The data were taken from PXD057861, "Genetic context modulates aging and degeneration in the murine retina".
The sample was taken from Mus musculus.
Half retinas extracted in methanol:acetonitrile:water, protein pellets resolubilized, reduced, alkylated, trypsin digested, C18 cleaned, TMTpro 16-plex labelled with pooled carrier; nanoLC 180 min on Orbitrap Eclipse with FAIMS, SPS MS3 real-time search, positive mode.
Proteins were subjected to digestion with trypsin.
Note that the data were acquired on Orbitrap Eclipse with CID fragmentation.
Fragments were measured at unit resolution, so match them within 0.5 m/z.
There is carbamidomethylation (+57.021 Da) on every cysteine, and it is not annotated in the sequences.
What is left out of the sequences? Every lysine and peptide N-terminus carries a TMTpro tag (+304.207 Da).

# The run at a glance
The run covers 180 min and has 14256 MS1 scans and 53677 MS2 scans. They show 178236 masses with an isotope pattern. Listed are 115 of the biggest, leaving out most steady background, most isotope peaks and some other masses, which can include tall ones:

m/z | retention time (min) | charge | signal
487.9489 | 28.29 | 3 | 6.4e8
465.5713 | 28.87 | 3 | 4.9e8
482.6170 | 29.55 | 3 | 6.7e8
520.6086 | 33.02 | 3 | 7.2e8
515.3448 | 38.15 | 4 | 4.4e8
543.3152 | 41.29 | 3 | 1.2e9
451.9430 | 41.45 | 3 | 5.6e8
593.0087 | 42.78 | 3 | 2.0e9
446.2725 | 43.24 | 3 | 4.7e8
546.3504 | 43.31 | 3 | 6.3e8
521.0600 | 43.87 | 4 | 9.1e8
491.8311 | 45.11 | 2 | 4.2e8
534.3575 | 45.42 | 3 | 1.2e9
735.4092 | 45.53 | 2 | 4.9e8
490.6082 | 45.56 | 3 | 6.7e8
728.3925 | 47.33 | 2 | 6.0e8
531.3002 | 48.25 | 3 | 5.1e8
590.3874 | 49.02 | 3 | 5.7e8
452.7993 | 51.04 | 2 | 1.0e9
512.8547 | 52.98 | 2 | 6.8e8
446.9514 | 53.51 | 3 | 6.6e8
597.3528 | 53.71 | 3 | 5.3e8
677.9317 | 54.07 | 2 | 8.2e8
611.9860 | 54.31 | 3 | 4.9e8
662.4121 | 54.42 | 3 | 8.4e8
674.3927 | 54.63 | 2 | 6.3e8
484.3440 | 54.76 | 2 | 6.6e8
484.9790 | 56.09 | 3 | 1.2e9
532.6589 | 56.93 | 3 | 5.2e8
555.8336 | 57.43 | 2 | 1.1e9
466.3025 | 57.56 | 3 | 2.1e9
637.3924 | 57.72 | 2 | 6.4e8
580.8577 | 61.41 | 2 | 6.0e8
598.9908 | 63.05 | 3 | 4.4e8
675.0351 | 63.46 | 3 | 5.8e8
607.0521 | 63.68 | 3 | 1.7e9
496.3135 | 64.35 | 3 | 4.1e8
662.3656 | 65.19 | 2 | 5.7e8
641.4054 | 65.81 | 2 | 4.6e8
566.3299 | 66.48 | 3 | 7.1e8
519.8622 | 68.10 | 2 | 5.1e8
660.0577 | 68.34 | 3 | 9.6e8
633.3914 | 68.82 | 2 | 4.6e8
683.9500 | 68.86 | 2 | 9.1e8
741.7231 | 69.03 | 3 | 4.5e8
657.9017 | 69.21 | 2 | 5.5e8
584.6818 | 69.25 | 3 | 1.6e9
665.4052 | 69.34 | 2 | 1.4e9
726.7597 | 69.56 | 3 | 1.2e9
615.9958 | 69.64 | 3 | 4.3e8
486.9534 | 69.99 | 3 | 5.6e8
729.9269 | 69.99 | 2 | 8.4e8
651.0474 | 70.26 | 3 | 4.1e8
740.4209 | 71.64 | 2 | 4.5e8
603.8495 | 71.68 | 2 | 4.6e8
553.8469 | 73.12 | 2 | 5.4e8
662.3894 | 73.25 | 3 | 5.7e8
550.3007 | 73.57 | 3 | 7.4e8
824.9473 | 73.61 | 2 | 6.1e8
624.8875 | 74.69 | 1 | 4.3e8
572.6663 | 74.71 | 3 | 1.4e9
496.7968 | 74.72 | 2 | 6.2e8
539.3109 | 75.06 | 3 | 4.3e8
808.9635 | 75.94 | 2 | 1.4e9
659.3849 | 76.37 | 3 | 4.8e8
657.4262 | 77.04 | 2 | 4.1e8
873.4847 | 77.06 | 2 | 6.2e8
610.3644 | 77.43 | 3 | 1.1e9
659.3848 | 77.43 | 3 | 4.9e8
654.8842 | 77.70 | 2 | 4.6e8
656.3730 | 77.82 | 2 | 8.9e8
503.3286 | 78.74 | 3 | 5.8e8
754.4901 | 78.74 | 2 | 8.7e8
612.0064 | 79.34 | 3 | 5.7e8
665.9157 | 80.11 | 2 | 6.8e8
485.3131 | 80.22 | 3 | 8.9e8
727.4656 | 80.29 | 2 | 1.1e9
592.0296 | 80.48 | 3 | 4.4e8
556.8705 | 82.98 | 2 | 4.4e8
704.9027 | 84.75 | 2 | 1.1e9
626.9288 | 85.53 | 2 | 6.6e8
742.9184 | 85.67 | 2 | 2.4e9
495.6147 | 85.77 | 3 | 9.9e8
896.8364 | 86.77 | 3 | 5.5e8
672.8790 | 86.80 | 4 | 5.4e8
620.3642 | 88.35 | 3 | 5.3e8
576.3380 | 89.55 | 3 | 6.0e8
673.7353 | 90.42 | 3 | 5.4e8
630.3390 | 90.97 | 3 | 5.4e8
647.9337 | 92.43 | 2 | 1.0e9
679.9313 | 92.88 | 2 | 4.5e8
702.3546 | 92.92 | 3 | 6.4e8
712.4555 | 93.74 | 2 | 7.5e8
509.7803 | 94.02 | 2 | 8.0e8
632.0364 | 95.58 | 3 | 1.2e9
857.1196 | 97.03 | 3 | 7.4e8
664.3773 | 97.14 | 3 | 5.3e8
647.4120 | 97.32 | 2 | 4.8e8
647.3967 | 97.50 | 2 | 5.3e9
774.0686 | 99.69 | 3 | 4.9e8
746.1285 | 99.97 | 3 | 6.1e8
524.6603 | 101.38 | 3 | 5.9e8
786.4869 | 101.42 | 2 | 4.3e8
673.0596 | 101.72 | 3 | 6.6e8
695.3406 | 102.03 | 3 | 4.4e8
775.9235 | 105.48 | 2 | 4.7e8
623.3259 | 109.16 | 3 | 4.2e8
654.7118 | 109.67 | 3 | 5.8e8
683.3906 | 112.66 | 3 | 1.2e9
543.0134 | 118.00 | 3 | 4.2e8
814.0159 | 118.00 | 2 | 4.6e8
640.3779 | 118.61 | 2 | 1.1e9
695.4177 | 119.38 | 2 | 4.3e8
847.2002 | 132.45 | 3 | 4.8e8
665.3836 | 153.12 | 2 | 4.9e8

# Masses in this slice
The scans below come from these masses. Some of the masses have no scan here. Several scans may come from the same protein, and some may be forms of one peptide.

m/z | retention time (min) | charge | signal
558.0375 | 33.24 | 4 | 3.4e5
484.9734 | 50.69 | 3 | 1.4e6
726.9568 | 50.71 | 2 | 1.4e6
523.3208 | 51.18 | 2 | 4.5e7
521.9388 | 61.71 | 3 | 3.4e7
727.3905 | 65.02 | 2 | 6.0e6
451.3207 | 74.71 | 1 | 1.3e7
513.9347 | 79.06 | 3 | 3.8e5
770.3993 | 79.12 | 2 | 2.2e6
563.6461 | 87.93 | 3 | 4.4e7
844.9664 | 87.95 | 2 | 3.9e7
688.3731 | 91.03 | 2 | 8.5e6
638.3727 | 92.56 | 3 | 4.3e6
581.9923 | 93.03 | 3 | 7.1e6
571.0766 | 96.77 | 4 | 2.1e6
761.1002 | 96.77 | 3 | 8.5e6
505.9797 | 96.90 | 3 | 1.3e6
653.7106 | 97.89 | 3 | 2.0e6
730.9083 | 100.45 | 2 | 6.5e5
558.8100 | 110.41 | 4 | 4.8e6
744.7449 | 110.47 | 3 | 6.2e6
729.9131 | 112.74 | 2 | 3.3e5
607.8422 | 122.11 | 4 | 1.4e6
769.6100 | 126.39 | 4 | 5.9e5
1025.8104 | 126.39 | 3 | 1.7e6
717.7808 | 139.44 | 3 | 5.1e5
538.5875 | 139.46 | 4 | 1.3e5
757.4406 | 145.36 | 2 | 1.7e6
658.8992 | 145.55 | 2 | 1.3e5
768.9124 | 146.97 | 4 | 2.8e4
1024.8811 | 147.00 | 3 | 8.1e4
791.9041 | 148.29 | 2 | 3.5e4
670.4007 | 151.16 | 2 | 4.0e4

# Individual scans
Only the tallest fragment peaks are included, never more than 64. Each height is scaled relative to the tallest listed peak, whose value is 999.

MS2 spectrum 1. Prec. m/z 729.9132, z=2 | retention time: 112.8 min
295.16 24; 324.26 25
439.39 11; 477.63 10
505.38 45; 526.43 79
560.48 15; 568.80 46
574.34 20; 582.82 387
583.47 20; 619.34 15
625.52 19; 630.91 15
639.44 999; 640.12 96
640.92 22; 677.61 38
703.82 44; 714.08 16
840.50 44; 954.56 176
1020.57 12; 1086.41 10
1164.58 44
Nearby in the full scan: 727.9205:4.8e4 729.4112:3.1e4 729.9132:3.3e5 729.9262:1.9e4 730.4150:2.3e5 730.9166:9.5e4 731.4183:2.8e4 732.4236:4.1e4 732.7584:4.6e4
Fragment assignments: 954.56 -> b_6+, 505.38 -> y_4+, 1164.58 -> b_8+, 840.50 -> b_5+, 677.61 -> b_4+, 295.16 -> y_2+
Putative peptide: SATIYNPIIY
Estimated confidence: 90%
Source protein: Medium-wave-sensitive opsin 1 (Opn1mw, O35599)

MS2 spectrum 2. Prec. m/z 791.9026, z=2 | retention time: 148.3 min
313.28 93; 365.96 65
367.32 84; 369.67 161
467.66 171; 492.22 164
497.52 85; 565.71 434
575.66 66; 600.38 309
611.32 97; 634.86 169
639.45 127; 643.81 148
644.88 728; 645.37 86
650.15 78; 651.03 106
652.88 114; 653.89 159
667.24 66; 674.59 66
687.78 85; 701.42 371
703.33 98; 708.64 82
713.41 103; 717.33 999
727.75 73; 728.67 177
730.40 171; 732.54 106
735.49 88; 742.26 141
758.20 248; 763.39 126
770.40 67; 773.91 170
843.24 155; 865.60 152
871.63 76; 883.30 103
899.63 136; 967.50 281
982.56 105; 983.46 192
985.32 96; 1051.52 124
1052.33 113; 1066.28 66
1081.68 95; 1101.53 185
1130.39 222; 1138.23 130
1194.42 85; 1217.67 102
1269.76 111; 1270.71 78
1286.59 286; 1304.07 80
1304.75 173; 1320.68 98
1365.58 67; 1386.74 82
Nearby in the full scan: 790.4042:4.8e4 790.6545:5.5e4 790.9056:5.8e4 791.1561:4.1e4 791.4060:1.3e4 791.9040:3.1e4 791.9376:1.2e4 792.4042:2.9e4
Fragment assignments: 600.38 -> y_5+, 1286.59 -> b_9-H2O+, 1130.39 -> b_7+, 983.46 -> b_6+, 1304.75 -> b_9+, 982.56 -> y_9-H2O+, 713.41 -> y_6+, 1217.67 -> b_8+, 871.63 -> y_8+
Putative peptide: YDEGTLFSSFL
Estimated confidence: 99%
Source protein: Calcium-dependent secretion activator 1 (Cadps, Q80TJ1)

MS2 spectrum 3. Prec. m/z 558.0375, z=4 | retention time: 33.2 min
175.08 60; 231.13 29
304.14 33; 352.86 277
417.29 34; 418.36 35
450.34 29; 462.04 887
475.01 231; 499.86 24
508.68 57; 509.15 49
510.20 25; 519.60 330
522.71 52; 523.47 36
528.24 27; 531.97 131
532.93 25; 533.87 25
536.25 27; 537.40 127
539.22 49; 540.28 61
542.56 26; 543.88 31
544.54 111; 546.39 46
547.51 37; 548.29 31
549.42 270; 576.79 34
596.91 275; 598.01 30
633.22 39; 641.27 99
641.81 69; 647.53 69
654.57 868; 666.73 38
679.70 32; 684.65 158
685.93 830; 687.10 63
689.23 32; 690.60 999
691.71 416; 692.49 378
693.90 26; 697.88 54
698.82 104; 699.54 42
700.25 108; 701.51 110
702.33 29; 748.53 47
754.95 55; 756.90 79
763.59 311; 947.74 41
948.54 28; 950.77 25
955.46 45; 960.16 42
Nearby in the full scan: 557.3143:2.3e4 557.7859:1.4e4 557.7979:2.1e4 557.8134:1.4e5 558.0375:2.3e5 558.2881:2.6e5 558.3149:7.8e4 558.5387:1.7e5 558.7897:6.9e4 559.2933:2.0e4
Fragment assignments: 462.04 -> y_5++, 654.57 -> b_8++, 685.93 -> b_12+++, 519.60 -> y_6++, 763.59 -> y_10++, 352.86 -> b_3++, 596.91 -> b_7++, 475.01 -> b_5++, 698.82 -> y_9++, 641.27 -> y_8++, 175.08 -> y_1+, 697.88 -> b_9++, 539.22 -> b_6++, 576.79 -> y_7++
Putative peptide: RQDEDEDDSLKDR
Estimated confidence: 99%
Source protein: FRY like transcription coactivator (Fryl, F8VQ05)

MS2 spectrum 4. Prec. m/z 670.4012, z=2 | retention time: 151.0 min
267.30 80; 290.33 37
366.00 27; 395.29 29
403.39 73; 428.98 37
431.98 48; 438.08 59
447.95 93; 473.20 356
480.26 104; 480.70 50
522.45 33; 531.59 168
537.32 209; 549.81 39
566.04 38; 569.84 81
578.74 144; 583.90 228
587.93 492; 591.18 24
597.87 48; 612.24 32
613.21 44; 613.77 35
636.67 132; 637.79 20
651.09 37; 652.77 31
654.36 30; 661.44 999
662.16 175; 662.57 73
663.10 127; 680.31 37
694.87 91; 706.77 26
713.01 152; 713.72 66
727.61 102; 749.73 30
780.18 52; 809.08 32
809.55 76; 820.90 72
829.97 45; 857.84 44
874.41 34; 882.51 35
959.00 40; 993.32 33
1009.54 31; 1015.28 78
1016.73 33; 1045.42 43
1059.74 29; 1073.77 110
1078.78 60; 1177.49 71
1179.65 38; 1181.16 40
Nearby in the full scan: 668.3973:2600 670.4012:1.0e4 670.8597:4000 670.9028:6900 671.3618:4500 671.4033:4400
Fragment assignments: none made
Putative peptide: none found

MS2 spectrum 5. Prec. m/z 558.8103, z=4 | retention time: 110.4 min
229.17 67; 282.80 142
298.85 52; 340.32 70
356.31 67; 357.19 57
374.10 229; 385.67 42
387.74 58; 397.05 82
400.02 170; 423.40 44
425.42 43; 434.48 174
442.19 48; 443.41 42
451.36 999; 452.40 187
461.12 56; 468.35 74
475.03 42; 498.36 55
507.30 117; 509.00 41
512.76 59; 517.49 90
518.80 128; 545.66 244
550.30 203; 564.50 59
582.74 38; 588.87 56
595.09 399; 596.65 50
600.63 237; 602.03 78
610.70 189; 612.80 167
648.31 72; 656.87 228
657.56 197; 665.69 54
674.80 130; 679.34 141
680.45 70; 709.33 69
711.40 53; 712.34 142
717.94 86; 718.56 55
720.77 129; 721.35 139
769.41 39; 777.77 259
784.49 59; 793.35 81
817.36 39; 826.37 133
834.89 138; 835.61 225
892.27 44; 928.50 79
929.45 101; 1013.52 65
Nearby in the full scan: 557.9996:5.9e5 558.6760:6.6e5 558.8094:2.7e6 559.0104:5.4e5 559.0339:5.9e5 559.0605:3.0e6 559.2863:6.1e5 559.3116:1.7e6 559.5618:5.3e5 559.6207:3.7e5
Fragment assignments: 451.36 -> y_1+, 777.77 -> b_10++, 600.63 -> b_7++, 656.87 -> b_8++, 610.70 -> y_7++, 452.40 -> y_1+ 13C, 282.80 -> y_2++, 679.34 -> y_3+, 721.35 -> b_9++, 834.89 -> b_11++, 674.80 -> y_8++, 507.30 -> b_6++, 517.49 -> y_6++, 717.94 -> y_9++, 397.05 -> y_4++, 468.35 -> b_1+, 680.45 -> y_3+ 13C, 1013.52 -> b_6+, 564.50 -> y_2+, 711.40 -> b_3+
Putative peptide: YQDSSQWLQIDLK
Estimated confidence: 99%
Source protein: Retinoschisin (Rs1, Q9Z1L4)

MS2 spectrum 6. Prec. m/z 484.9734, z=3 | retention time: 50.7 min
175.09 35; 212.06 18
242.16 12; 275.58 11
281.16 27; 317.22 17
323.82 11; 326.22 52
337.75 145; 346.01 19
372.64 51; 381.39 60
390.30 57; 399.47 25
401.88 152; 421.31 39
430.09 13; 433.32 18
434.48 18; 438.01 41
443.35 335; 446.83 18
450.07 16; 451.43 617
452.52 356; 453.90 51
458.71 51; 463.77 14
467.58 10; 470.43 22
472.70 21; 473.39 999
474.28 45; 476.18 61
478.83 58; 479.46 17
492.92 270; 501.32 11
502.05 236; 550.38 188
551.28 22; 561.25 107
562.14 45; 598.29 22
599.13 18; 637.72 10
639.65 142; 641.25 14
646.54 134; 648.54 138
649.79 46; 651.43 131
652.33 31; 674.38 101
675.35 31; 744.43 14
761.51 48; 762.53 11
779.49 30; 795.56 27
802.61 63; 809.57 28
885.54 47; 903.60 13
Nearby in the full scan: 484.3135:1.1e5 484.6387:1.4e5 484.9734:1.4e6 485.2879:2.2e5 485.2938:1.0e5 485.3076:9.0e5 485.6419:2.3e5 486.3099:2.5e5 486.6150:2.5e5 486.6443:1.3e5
Fragment assignments: 451.43 -> y_1+, 443.35 -> b_5-H2O++, 492.92 -> b_6-H2O++, 502.05 -> b_6++ or y_6-H2O++, 550.38 -> y_2+, 401.88 -> b_4++, 337.75 -> b_3++, 646.54 -> a_3+, 651.43 -> y_3+, 561.25 -> b_2+, 674.38 -> b_3+, 802.61 -> b_4+, 390.30 -> y_4++, 326.22 -> y_3++, 761.51 -> y_4-H2O+, 885.54 -> b_5-H2O+, 562.14 -> b_2+ 13C, 675.35 -> b_3+ 13C, 652.33 -> y_3+ 13C, 779.49 -> y_4+, 551.28 -> y_2+ 13C, 762.53 -> y_4-H2O+ 13C
Putative peptide: QQLQTVK
Estimated confidence: 99%
Source protein: Calcium-dependent secretion activator 1 (Cadps, Q80TJ1)

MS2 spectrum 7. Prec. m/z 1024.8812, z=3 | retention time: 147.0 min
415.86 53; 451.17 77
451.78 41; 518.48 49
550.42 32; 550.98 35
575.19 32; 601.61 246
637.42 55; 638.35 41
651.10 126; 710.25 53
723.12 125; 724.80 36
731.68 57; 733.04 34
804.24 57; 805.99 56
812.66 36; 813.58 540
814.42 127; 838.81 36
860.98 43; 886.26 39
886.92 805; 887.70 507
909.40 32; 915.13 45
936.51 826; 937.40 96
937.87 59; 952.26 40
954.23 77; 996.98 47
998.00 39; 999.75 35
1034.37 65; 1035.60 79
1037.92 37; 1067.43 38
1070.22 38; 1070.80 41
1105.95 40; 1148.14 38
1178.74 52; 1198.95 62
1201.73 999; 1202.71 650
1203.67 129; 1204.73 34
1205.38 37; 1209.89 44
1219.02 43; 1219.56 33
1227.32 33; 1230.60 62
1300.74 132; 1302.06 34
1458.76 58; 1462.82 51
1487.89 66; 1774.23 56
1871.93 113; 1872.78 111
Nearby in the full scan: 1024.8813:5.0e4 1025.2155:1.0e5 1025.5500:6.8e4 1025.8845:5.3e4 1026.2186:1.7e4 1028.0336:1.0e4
Fragment assignments: 1201.73 -> y_8+, 936.51 -> y_5+ or b_13++, 886.92 -> b_12++, 1202.71 -> y_8+ 13C, 813.58 -> b_11++, 601.61 -> y_8++, 1300.74 -> y_9+, 651.10 -> y_9++, 723.12 -> b_10-H2O++, 1871.93 -> b_13+, 1872.78 -> b_13+ 13C, 1035.60 -> b_7+, 451.17 -> y_1+, 805.99 -> y_11++, 637.42 -> y_3+, 1462.82 -> b_10+, 550.42 -> y_2+
Putative peptide: ASTDLQDYTYYFVPAPWLSVK
Estimated confidence: 99%
Source protein: AP-2 complex subunit alpha-2 (Ap2a2, P17427) (or a close relative)

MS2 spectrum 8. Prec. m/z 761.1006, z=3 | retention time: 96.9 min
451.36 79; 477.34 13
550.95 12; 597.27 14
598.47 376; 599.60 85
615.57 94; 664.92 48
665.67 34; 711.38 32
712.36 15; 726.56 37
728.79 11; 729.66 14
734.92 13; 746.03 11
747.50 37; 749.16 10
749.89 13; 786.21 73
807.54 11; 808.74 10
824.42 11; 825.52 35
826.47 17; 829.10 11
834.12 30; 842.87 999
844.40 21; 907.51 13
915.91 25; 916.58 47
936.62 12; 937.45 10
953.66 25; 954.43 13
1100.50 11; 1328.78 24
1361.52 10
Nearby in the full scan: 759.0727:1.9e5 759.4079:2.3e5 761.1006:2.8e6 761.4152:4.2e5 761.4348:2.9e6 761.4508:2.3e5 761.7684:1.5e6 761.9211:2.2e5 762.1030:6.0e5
Fragment assignments: 842.87 -> b_12++, 598.47 -> y_2+, 615.57 -> b_8++, 599.60 -> y_2+ 13C, 451.36 -> y_1+, 786.21 -> b_11++, 664.92 -> b_9++, 747.50 -> b_4+, 825.52 -> y_4+, 711.38 -> y_3+, 953.66 -> y_5+, 1328.78 -> b_9+, 844.40 -> b_5+, 712.36 -> y_3+ 13C
Putative peptide: QLSNPQQEVQNIFK
Estimated confidence: 99%
Source protein: AP-2 complex subunit alpha-2 (Ap2a2, P17427)

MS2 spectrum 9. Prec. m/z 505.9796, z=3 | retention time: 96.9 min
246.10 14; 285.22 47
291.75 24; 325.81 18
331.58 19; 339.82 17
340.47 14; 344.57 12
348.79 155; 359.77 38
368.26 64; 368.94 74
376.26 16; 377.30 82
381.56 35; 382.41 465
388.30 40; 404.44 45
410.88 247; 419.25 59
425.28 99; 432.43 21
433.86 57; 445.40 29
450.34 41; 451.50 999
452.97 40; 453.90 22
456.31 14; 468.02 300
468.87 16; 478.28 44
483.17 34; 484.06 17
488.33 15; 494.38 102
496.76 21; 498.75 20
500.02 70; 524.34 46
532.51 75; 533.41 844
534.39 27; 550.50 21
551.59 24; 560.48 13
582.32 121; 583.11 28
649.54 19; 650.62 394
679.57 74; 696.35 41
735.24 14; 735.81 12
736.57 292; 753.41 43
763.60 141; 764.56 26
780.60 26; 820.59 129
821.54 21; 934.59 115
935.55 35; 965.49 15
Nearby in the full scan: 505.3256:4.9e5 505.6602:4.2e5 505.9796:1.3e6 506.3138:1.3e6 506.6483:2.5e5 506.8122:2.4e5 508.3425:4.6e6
Fragment assignments: 451.50 -> y_1+, 533.41 -> b_7++, 382.41 -> b_4++, 650.62 -> b_3+, 468.02 -> b_6++, 736.57 -> y_4-NH3+, 410.88 -> b_5++, 348.79 -> y_3++, 763.60 -> b_4+, 820.59 -> b_5+, 582.32 -> y_2+, 934.59 -> b_6+, 377.30 -> y_4++, 433.86 -> y_5++, 404.44 -> b_1+, 753.41 -> y_4+, 696.35 -> y_3+, 935.55 -> b_6+ 13C, 764.56 -> b_4+ 13C, 821.54 -> b_5+ 13C
Putative peptide: VVFLGNMK
Estimated confidence: 98%
Source protein: Coronin-2B (Coro2b, Q8BH44)

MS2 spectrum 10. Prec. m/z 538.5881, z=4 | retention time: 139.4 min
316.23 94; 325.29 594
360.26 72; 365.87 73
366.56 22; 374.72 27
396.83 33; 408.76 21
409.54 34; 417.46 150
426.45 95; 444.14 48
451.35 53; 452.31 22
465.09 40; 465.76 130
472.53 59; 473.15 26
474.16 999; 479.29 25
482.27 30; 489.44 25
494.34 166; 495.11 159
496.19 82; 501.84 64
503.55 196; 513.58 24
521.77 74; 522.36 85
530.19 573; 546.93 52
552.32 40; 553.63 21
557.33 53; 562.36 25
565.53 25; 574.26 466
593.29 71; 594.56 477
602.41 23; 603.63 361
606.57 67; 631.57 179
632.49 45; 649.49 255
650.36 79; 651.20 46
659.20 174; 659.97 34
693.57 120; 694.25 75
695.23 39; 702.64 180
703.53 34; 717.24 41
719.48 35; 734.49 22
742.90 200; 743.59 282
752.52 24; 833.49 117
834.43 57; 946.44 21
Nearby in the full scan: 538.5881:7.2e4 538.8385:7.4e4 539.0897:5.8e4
Fragment assignments: 325.29 -> y_3++, 530.19 -> b_7++, 594.56 -> y_9-H2O++, 574.26 -> b_8++, 603.63 -> y_9++, 649.49 -> y_3+, 742.90 -> b_12-H2O++, 503.55 -> y_7++, 702.64 -> b_11++, 659.20 -> b_10++, 494.34 -> y_7-H2O++, 417.46 -> b_5++, 693.57 -> b_11-H2O++, 833.49 -> b_5+, 650.36 -> y_3+ 13C, 834.43 -> b_5+ 13C, 451.35 -> y_1+, 546.93 -> y_8++, 552.32 -> y_2+, 719.48 -> b_4+, 452.31 -> y_1+ 13C, 946.44 -> b_6+
Putative peptide: STLLNILSGLSVPTK
Estimated confidence: 99%
Source protein: ABC-type organic anion transporter ABCA8B (Abca8b, Q8K440)

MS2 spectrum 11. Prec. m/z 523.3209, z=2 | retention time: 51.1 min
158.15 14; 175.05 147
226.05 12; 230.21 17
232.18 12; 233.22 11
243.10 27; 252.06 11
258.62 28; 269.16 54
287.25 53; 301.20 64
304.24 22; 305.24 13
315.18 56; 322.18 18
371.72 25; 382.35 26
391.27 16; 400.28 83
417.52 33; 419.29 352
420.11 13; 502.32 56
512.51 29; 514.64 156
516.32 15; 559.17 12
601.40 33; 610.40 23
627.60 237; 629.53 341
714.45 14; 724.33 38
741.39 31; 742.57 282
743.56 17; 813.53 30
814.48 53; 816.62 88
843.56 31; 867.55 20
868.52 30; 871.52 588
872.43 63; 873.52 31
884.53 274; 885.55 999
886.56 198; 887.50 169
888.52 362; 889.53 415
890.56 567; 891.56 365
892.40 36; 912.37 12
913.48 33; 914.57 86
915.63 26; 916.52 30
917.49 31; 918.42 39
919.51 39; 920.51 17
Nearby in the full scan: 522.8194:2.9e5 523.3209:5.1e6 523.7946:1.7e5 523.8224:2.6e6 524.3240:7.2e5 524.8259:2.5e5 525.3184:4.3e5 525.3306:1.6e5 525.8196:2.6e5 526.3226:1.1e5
Fragment assignments: 871.52 -> b_6+, 419.29 -> b_2+, 629.53 -> b_4+, 742.57 -> b_5+, 627.60 -> y_5+, 514.64 -> precursor-H2O++, 175.05 -> y_1+, 400.28 -> y_3-NH3+, 872.43 -> b_6+ 13C, 287.25 -> y_2-NH3+, 417.52 -> y_3+, 843.56 -> a_6+, 610.40 -> y_5-NH3+, 304.24 -> y_2+, 743.56 -> b_5+ 13C, 420.11 -> b_2+ 13C
Putative peptide: GGIPIER
Estimated confidence: 98%
Source protein: Tuberin (Tsc2, Q61037)

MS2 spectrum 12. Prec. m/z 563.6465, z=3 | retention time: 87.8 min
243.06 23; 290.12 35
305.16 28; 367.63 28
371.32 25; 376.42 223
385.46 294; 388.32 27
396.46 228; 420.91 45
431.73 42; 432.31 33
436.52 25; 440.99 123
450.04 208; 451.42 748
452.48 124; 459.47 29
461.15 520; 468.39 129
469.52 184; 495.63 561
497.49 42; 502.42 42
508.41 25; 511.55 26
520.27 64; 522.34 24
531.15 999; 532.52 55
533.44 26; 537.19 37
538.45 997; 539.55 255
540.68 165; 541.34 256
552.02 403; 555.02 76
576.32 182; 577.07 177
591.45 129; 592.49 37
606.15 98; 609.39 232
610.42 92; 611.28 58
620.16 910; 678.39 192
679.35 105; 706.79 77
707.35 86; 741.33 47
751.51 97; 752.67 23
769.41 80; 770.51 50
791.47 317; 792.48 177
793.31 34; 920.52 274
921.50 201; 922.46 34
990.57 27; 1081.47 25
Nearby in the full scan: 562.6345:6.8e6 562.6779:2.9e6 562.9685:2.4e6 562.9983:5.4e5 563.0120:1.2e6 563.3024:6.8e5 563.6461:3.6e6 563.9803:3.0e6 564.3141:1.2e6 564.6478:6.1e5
Fragment assignments: 538.45 -> y_2+, 620.16 -> b_8++, 451.42 -> y_1+, 461.15 -> b_5++, 791.47 -> b_4+, 385.46 -> y_4++, 920.52 -> b_5+, 539.55 -> y_2+ 13C, 609.39 -> y_3+, 396.46 -> b_4++, 376.42 -> y_4-H2O++, 450.04 -> y_5++, 921.50 -> b_5+ 13C, 678.39 -> b_3+, 576.32 -> b_7++, 792.48 -> b_4+ 13C, 591.45 -> y_3-H2O+, 452.48 -> y_1+ 13C, 679.35 -> b_3+ 13C, 610.42 -> y_3+ 13C, 769.41 -> y_4+, 520.27 -> y_2-H2O+, 770.51 -> y_4+ 13C, 592.49 -> y_3-H2O+ 13C
Putative peptide: MELLECASK
Estimated confidence: 99%
Source protein: Retinoschisin (Rs1, Q9Z1L4)

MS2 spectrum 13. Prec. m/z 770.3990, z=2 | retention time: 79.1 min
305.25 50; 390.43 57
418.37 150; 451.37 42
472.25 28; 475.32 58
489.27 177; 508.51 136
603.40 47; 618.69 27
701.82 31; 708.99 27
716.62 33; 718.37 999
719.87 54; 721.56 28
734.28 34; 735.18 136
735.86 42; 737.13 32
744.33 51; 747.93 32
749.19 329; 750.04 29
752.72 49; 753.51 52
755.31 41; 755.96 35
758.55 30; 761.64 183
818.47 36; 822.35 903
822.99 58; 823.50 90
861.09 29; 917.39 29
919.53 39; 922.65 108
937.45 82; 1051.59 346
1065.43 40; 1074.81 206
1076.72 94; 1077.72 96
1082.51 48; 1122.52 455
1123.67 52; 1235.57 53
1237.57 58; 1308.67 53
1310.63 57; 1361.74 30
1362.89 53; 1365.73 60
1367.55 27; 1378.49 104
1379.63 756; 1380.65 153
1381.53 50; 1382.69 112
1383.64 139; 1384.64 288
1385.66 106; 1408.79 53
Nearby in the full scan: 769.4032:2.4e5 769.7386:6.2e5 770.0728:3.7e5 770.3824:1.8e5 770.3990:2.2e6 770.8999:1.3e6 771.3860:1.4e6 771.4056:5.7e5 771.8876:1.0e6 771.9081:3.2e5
Fragment assignments: 718.37 -> b_4+, 822.35 -> y_6+, 1122.52 -> y_9+, 1051.59 -> b_7+, 761.64 -> precursor-H2O++, 489.27 -> y_3+, 418.37 -> b_1+, 922.65 -> b_6+, 937.45 -> y_7+, 1365.73 -> b_9+, 475.32 -> b_2+, 1237.57 -> b_8+, 390.43 -> a_1+, 1123.67 -> y_9+ 13C, 603.40 -> b_3+, 1065.43 -> y_8+, 919.53 -> y_7-H2O+, 758.55 -> b_5-NH3+, 472.25 -> y_3-NH3+
Putative peptide: IGQDGFEWQR
Estimated confidence: 99%
Source protein: Microtubule-associated protein (Map4, E9PZ43)

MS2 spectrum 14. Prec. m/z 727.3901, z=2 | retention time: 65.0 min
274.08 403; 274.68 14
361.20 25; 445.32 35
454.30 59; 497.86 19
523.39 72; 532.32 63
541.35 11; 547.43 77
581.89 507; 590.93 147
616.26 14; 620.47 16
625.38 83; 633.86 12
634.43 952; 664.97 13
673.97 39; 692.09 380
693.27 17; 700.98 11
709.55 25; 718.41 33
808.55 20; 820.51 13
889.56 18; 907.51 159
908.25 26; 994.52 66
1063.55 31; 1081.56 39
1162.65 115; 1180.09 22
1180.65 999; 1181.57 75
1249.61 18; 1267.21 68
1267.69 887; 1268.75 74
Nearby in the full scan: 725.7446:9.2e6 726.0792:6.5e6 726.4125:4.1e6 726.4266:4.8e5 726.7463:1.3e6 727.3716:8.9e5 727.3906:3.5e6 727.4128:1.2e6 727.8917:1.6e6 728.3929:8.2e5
Fragment assignments: 1180.65 -> b_9+, 634.43 -> b_3+, 1267.69 -> b_10+, 274.08 -> y_3+, 907.51 -> b_6+, 1162.65 -> b_9-H2O+, 547.43 -> y_6+, 1181.57 -> b_9+ 13C, 1268.75 -> b_10+ 13C, 994.52 -> b_7+, 1081.56 -> b_8+, 718.41 -> precursor-H2O++, 1063.55 -> b_8-H2O+, 1249.61 -> b_10-H2O+
Putative peptide: TEVSSVSSVSPA
Estimated confidence: 99%
Source protein: Medium-wave-sensitive opsin 1 (Opn1mw, O35599)

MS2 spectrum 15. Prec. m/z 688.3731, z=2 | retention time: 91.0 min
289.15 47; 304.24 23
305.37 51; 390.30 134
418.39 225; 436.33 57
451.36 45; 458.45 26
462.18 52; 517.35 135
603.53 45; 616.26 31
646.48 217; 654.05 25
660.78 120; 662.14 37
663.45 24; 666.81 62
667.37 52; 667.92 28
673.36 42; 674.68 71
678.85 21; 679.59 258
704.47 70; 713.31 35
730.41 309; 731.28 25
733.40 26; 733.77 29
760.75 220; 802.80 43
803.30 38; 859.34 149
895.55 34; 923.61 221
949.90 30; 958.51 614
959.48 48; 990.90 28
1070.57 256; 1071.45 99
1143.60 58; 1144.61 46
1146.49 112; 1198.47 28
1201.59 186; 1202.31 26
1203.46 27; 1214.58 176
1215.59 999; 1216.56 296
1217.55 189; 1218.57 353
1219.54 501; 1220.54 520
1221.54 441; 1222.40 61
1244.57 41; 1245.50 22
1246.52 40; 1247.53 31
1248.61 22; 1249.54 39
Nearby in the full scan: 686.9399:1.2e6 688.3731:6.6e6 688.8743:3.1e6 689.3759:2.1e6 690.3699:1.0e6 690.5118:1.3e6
Fragment assignments: 958.51 -> y_7+, 730.41 -> y_5+, 679.59 -> precursor-H2O++, 1070.57 -> b_6+, 418.39 -> b_1+, 923.61 -> b_5+, 760.75 -> b_4+, 646.48 -> b_3+, 1201.59 -> b_7+, 859.34 -> y_6+, 517.35 -> b_2+, 390.30 -> a_1+, 1071.45 -> b_6+ 13C, 436.33 -> y_3-NH3+, 959.48 -> y_7+ 13C, 289.15 -> y_2-NH3+, 713.31 -> y_5-NH3+, 895.55 -> a_5+, 616.26 -> y_4+, 731.28 -> y_5+ 13C
Putative peptide: IVENYFMR
Estimated confidence: 99%
Source protein: Transcription intermediary factor 1-beta (Trim28, Q62318)

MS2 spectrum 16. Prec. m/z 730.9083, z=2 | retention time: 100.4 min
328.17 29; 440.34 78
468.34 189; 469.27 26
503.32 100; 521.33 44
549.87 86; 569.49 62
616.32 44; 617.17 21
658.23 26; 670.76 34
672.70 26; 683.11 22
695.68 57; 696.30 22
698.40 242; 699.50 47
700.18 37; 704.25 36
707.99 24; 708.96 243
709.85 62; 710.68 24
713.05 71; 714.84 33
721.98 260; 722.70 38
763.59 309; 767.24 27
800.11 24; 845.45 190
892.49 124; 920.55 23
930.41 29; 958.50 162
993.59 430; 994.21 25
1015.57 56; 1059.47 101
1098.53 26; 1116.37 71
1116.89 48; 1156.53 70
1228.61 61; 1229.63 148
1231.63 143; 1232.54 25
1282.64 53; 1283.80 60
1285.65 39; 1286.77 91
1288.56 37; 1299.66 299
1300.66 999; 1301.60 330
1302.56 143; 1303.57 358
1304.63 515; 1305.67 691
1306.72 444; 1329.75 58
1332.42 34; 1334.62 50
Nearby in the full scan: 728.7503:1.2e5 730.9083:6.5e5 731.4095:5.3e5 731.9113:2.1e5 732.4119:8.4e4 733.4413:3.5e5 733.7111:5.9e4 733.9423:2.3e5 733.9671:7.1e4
Fragment assignments: 993.59 -> y_9+, 763.59 -> y_7+, 721.98 -> precursor-H2O++, 698.40 -> b_3+, 845.45 -> b_4+, 468.34 -> b_1+, 958.50 -> b_5+, 1229.63 -> b_8+, 892.49 -> y_8+, 1059.47 -> b_6+, 503.32 -> y_5+, 1286.77 -> b_9+, 440.34 -> a_1+, 569.49 -> b_2+, 699.50 -> b_3+ 13C, 616.32 -> y_6+, 328.17 -> y_3-NH3+, 1098.53 -> b_7-H2O+, 469.27 -> b_1+ 13C, 617.17 -> y_6+ 13C
Putative peptide: YTEFLTGLGR
Estimated confidence: 99%
Source protein: Tuberin (Tsc2, Q61037)

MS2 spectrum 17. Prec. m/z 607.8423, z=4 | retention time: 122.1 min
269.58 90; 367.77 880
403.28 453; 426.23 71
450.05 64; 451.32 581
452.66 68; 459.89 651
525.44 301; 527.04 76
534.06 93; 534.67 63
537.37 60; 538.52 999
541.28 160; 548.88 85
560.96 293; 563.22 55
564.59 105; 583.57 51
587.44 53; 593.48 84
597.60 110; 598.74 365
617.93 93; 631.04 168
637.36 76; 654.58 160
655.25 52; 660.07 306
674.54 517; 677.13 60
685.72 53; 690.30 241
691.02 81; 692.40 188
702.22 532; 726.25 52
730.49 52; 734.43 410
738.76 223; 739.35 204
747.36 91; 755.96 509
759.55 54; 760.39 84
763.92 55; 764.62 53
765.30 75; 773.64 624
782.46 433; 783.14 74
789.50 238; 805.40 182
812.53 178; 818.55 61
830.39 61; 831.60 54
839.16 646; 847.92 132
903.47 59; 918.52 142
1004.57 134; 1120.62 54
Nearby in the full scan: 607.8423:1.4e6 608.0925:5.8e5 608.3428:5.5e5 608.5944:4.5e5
Fragment assignments: 538.52 -> y_2+, 367.77 -> y_4++, 459.89 -> b_6++, 839.16 -> b_13-H2O++, 773.64 -> b_12-H2O++, 451.32 -> y_1+, 674.54 -> b_10++, 755.96 -> y_11++, 403.28 -> b_5++, 782.46 -> b_12++, 734.43 -> y_4+, 525.44 -> b_7++, 560.96 -> b_8++, 690.30 -> y_10++, 738.76 -> b_11++, 692.40 -> b_4+, 805.40 -> b_5+, 812.53 -> y_12++, 541.28 -> y_7++, 918.52 -> b_6+, 847.92 -> b_13++, 617.93 -> b_9++, 747.36 -> y_11-NH3++ or y_11-H2O++, 637.36 -> y_3+, 1120.62 -> b_8+
Putative peptide: SSVNLLMANLESMPVSK
Estimated confidence: 99%
Source protein: Calcium-dependent secretion activator 1 (Cadps, Q80TJ1)

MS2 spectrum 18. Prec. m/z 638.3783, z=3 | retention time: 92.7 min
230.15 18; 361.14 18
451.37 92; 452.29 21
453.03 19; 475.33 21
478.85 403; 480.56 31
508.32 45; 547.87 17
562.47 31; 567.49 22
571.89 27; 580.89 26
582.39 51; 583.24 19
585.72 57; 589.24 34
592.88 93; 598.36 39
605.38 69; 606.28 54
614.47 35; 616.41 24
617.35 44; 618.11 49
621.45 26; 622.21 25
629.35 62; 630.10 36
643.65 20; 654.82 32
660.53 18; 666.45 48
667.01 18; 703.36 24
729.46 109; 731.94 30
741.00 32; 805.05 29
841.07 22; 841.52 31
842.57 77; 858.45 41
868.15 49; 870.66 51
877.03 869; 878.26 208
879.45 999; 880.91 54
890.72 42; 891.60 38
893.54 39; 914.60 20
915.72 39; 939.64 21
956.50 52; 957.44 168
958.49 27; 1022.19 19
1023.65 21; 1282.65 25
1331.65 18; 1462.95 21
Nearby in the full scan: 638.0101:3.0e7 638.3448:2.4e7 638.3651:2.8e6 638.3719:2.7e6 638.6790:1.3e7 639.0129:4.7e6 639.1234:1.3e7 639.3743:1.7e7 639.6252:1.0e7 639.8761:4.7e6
Fragment assignments: 478.85 -> b_6++, 957.44 -> y_5+, 729.46 -> y_3+, 592.88 -> b_8++, 451.37 -> y_1+, 956.50 -> b_6+, 582.39 -> y_2+, 666.45 -> b_9++, 858.45 -> y_4+, 614.47 -> b_3-NH3+, 841.52 -> b_5+, 731.94 -> b_10++, 958.49 -> y_5+ 13C, 1282.65 -> y_8+, 452.29 -> y_1+ 13C, 1462.95 -> b_10+, 475.33 -> b_2+, 583.24 -> y_2+ 13C
Putative peptide: GLRPLDVEFMK
Estimated confidence: 99%
Source protein: Septin-4 (Septin4, P28661)

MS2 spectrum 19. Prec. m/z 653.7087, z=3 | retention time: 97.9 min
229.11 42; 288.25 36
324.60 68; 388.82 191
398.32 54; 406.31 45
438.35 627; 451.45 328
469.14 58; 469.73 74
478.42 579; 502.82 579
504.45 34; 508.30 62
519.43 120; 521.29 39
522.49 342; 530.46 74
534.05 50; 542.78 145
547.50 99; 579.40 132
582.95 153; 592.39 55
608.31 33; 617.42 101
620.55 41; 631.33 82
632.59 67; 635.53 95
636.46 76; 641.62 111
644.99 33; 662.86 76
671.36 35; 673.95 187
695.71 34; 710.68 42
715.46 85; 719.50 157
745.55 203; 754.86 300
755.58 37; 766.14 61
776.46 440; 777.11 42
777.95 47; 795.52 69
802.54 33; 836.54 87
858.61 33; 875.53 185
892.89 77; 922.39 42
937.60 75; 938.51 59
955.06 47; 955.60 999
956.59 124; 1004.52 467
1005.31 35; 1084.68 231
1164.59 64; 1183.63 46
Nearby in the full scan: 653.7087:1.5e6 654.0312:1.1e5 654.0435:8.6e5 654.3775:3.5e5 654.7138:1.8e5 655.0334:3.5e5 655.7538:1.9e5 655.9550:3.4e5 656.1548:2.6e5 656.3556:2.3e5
Fragment assignments: 955.60 -> y_8+, 438.35 -> b_5++, 478.42 -> y_8++, 502.82 -> b_6++, 1004.52 -> b_6+, 776.46 -> b_4+, 1084.68 -> y_9+, 745.55 -> y_6+, 388.82 -> b_4++, 875.53 -> b_5+, 956.59 -> y_8+ 13C, 519.43 -> b_2+, 836.54 -> b_12++, 715.46 -> b_10++, 631.33 -> y_5+, 937.60 -> y_8-H2O+, 530.46 -> y_4+, 592.39 -> y_10++, 1183.63 -> y_10+, 406.31 -> b_1+, 288.25 -> y_2+
Putative peptide: TLEQVEPLNTEILR
Estimated confidence: 99%
Source protein: ABC-type organic anion transporter ABCA8B (Abca8b, Q8K440)

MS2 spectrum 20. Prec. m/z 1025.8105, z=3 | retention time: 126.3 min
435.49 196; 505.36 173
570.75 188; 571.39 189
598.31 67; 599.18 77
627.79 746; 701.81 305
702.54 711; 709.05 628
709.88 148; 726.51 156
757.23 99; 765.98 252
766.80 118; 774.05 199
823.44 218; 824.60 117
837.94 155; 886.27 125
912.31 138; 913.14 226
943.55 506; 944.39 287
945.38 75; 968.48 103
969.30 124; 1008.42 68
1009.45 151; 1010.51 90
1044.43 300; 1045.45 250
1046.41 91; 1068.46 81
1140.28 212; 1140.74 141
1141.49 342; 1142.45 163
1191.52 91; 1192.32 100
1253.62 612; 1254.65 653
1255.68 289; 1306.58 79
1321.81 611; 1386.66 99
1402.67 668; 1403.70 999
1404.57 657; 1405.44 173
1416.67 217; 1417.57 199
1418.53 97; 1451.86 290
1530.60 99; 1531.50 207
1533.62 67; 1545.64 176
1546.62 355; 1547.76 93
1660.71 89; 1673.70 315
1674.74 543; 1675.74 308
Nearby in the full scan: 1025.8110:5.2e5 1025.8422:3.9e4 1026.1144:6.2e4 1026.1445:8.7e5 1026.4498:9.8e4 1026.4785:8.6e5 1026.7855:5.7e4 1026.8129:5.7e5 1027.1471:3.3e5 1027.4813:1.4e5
Fragment assignments: 1402.67 -> y_11+, 709.05 -> b_9++, 1253.62 -> b_8+, 943.55 -> y_7+, 1673.70 -> b_11+, 701.81 -> y_11++, 1044.43 -> y_8+, 944.39 -> y_7+ 13C, 765.98 -> y_12++, 1045.45 -> y_8+ 13C, 823.44 -> b_5+, 1416.67 -> b_9+, 1417.57 -> b_9+ 13C, 570.75 -> b_7++, 1545.64 -> b_10+, 505.36 -> b_6++, 726.51 -> y_5+, 1009.45 -> b_6+, 912.31 -> y_14++, 886.27 -> b_12++ or y_6+, 824.60 -> b_5+ 13C, 968.48 -> y_15++, 1530.60 -> y_12+, 1191.52 -> y_9+, 1010.51 -> b_6+ 13C, 598.31 -> y_4+
Putative peptide: VDSGCWMLYEQPNFTGCQYFLR
Estimated confidence: 99%
Source protein: Gamma-crystallin D (Crygd, P04342)

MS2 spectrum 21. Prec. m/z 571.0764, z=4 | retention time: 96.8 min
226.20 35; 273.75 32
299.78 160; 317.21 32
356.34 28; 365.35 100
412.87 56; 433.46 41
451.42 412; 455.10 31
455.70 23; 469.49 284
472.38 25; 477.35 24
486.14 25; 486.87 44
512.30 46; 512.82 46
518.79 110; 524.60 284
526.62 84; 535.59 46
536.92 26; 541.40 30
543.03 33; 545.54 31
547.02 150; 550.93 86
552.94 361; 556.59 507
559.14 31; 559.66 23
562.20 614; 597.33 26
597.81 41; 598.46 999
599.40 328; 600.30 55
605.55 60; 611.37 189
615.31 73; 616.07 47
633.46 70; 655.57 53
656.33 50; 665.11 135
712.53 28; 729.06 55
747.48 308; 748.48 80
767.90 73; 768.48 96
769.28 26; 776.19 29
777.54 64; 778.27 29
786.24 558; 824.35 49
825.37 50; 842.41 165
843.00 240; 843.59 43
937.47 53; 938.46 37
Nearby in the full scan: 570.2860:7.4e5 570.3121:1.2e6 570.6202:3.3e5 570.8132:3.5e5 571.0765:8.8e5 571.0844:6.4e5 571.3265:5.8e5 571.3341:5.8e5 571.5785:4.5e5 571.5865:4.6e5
The same neutral mass as scan 8, in a different charge state and at about the same time. Recurring here: scan 8's b_4+, b_9++, b_11++, b_12++, y_1+ and y_2+.
Fragment assignments: 598.46 -> y_2+, 786.24 -> b_11++, 451.42 -> y_1+, 599.40 -> y_2+ 13C, 747.48 -> b_4+, 842.41 -> b_12++, 299.78 -> y_2++, 665.11 -> b_9++, 550.93 -> b_7++, 748.48 -> b_4+ 13C, 633.46 -> b_3+, 605.55 -> a_3+, 655.57 -> y_8++
Putative peptide: QLSNPQQEVQNIFK
Estimated confidence: 99%
Source protein: AP-2 complex subunit alpha-2 (Ap2a2, P17427)

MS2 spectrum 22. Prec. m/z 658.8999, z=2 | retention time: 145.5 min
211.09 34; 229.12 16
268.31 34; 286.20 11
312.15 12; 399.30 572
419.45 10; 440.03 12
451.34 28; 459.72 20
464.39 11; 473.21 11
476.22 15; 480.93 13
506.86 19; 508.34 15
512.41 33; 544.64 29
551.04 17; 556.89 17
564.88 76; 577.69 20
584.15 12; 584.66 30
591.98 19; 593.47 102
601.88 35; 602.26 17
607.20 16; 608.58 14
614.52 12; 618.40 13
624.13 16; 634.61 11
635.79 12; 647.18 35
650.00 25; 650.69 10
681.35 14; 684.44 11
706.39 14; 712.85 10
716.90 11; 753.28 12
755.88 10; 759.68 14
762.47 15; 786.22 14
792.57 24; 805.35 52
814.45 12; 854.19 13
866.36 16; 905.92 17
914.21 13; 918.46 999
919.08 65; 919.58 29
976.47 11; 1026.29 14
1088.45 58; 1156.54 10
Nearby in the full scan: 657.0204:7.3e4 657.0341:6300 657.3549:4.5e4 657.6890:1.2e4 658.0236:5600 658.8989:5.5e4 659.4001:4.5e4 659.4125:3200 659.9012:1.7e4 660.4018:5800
Fragment assignments: 918.46 -> b_6+, 399.30 -> y_4+, 593.47 -> y_6-H2O+, 805.35 -> b_5+, 512.41 -> y_5+, 650.00 -> precursor-H2O++
Putative peptide: SAGWVIPIGL
Estimated confidence: 65%
Source protein: Serotransferrin (Tf, Q921I1), if the peptide is right

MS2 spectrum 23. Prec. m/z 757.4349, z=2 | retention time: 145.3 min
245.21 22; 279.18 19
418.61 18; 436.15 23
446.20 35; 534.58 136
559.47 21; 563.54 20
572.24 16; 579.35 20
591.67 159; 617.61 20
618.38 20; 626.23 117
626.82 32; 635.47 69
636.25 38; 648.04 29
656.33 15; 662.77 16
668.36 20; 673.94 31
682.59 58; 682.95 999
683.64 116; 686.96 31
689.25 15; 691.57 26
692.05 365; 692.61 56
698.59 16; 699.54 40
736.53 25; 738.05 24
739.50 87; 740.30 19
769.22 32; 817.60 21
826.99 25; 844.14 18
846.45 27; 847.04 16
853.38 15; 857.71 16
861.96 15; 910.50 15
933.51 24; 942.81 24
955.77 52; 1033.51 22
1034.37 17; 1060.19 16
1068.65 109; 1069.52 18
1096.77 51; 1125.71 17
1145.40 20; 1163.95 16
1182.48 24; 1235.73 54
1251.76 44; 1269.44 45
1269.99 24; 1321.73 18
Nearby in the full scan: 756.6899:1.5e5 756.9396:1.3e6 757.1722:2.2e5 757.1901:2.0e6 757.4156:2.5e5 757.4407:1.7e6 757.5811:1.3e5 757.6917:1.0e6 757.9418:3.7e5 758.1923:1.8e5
Fragment assignments: 1068.65 -> b_6+, 1251.76 -> b_9-H2O+, 446.20 -> y_5+, 846.45 -> y_8+, 1182.48 -> b_8+, 933.51 -> y_9+, 245.21 -> y_2+, 559.47 -> y_6+, 668.36 -> b_3+, 1069.52 -> b_6+ 13C
Putative peptide: LYSTWIGGSIL
Estimated confidence: 90%
Source protein: Alpha-centractin (Actr1a, P61164) (or a close relative)

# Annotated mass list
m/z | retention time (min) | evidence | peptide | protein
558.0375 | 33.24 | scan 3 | RQDEDEDDSLKDR | Fryl
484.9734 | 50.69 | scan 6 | QQLQTVK | Cadps
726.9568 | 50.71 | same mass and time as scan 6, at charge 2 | QQLQTVK | Cadps
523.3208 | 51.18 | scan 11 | GGIPIER | Tsc2
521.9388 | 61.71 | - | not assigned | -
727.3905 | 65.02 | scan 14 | TEVSSVSSVSPA | Opn1mw
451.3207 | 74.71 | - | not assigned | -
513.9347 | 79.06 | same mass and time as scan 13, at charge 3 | IGQDGFEWQR | Map4
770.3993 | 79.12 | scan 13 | IGQDGFEWQR | Map4
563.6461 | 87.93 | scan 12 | MELLECASK | Rs1
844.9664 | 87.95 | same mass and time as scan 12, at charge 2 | MELLECASK | Rs1
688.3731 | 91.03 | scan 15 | IVENYFMR | Trim28
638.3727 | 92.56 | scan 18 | GLRPLDVEFMK | Septin4
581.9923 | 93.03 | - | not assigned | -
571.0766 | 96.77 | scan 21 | QLSNPQQEVQNIFK | Ap2a2
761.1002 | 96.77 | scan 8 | QLSNPQQEVQNIFK | Ap2a2
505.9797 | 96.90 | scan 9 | VVFLGNMK | Coro2b
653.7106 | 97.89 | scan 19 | TLEQVEPLNTEILR | Abca8b
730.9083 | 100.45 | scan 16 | YTEFLTGLGR | Tsc2
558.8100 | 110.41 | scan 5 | YQDSSQWLQIDLK | Rs1
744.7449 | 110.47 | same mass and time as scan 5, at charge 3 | YQDSSQWLQIDLK | Rs1
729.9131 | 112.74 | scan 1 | SATIYNPIIY | Opn1mw
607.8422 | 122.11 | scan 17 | SSVNLLMANLESMPVSK | Cadps
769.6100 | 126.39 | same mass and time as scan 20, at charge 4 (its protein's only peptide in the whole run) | VDSGCWMLYEQPNFTGCQYFLR | Crygd (rests on one peptide)
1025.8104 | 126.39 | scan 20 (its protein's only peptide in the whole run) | VDSGCWMLYEQPNFTGCQYFLR | Crygd (rests on one peptide)
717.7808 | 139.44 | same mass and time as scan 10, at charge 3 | STLLNILSGLSVPTK | Abca8b
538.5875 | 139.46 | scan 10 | STLLNILSGLSVPTK | Abca8b
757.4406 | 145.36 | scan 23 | LYSTWIGGSIL | Actr1a (or a close relative)
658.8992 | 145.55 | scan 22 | SAGWVIPIGL (uncertain) | Tf, if the peptide is right
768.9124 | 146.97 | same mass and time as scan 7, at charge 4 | ASTDLQDYTYYFVPAPWLSVK | Ap2a2 (or a close relative)
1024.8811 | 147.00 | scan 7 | ASTDLQDYTYYFVPAPWLSVK | Ap2a2 (or a close relative)
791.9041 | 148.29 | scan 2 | YDEGTLFSSFL | Cadps
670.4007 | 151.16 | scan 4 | not assigned | -

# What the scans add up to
- Scans 1 and 14: 2 peptides of Medium-wave-sensitive opsin 1 (Opn1mw, O35599). These scans cover residues 308-317 and 348-359 of its 359 residues.
- Scans 2, 6 and 17: 3 peptides of Calcium-dependent secretion activator 1 (Cadps, Q80TJ1). These scans cover residues 149-155, 343-359 and 1201-1211 of its 1355 residues.
- Scans 5 and 12: 2 peptides of Retinoschisin (Rs1, Q9Z1L4). These scans cover residues 116-128 and 214-222 of its 224 residues.
- Scans 7, 8 and 21: 2 peptides of AP-2 complex subunit alpha-2 (Ap2a2, P17427). These scans cover residues 240-260 and 842-855 of its 938 residues. 1 of the peptides could also come from a close relative.
- Scans 10 and 19: 2 peptides of ABC-type organic anion transporter ABCA8B (Abca8b, Q8K440). These scans cover residues 522-536 and 1519-1532 of its 1620 residues.
- Scans 11 and 16: 2 peptides of Tuberin (Tsc2, Q61037). These scans cover residues 1356-1362 and 1572-1581 of its 1814 residues.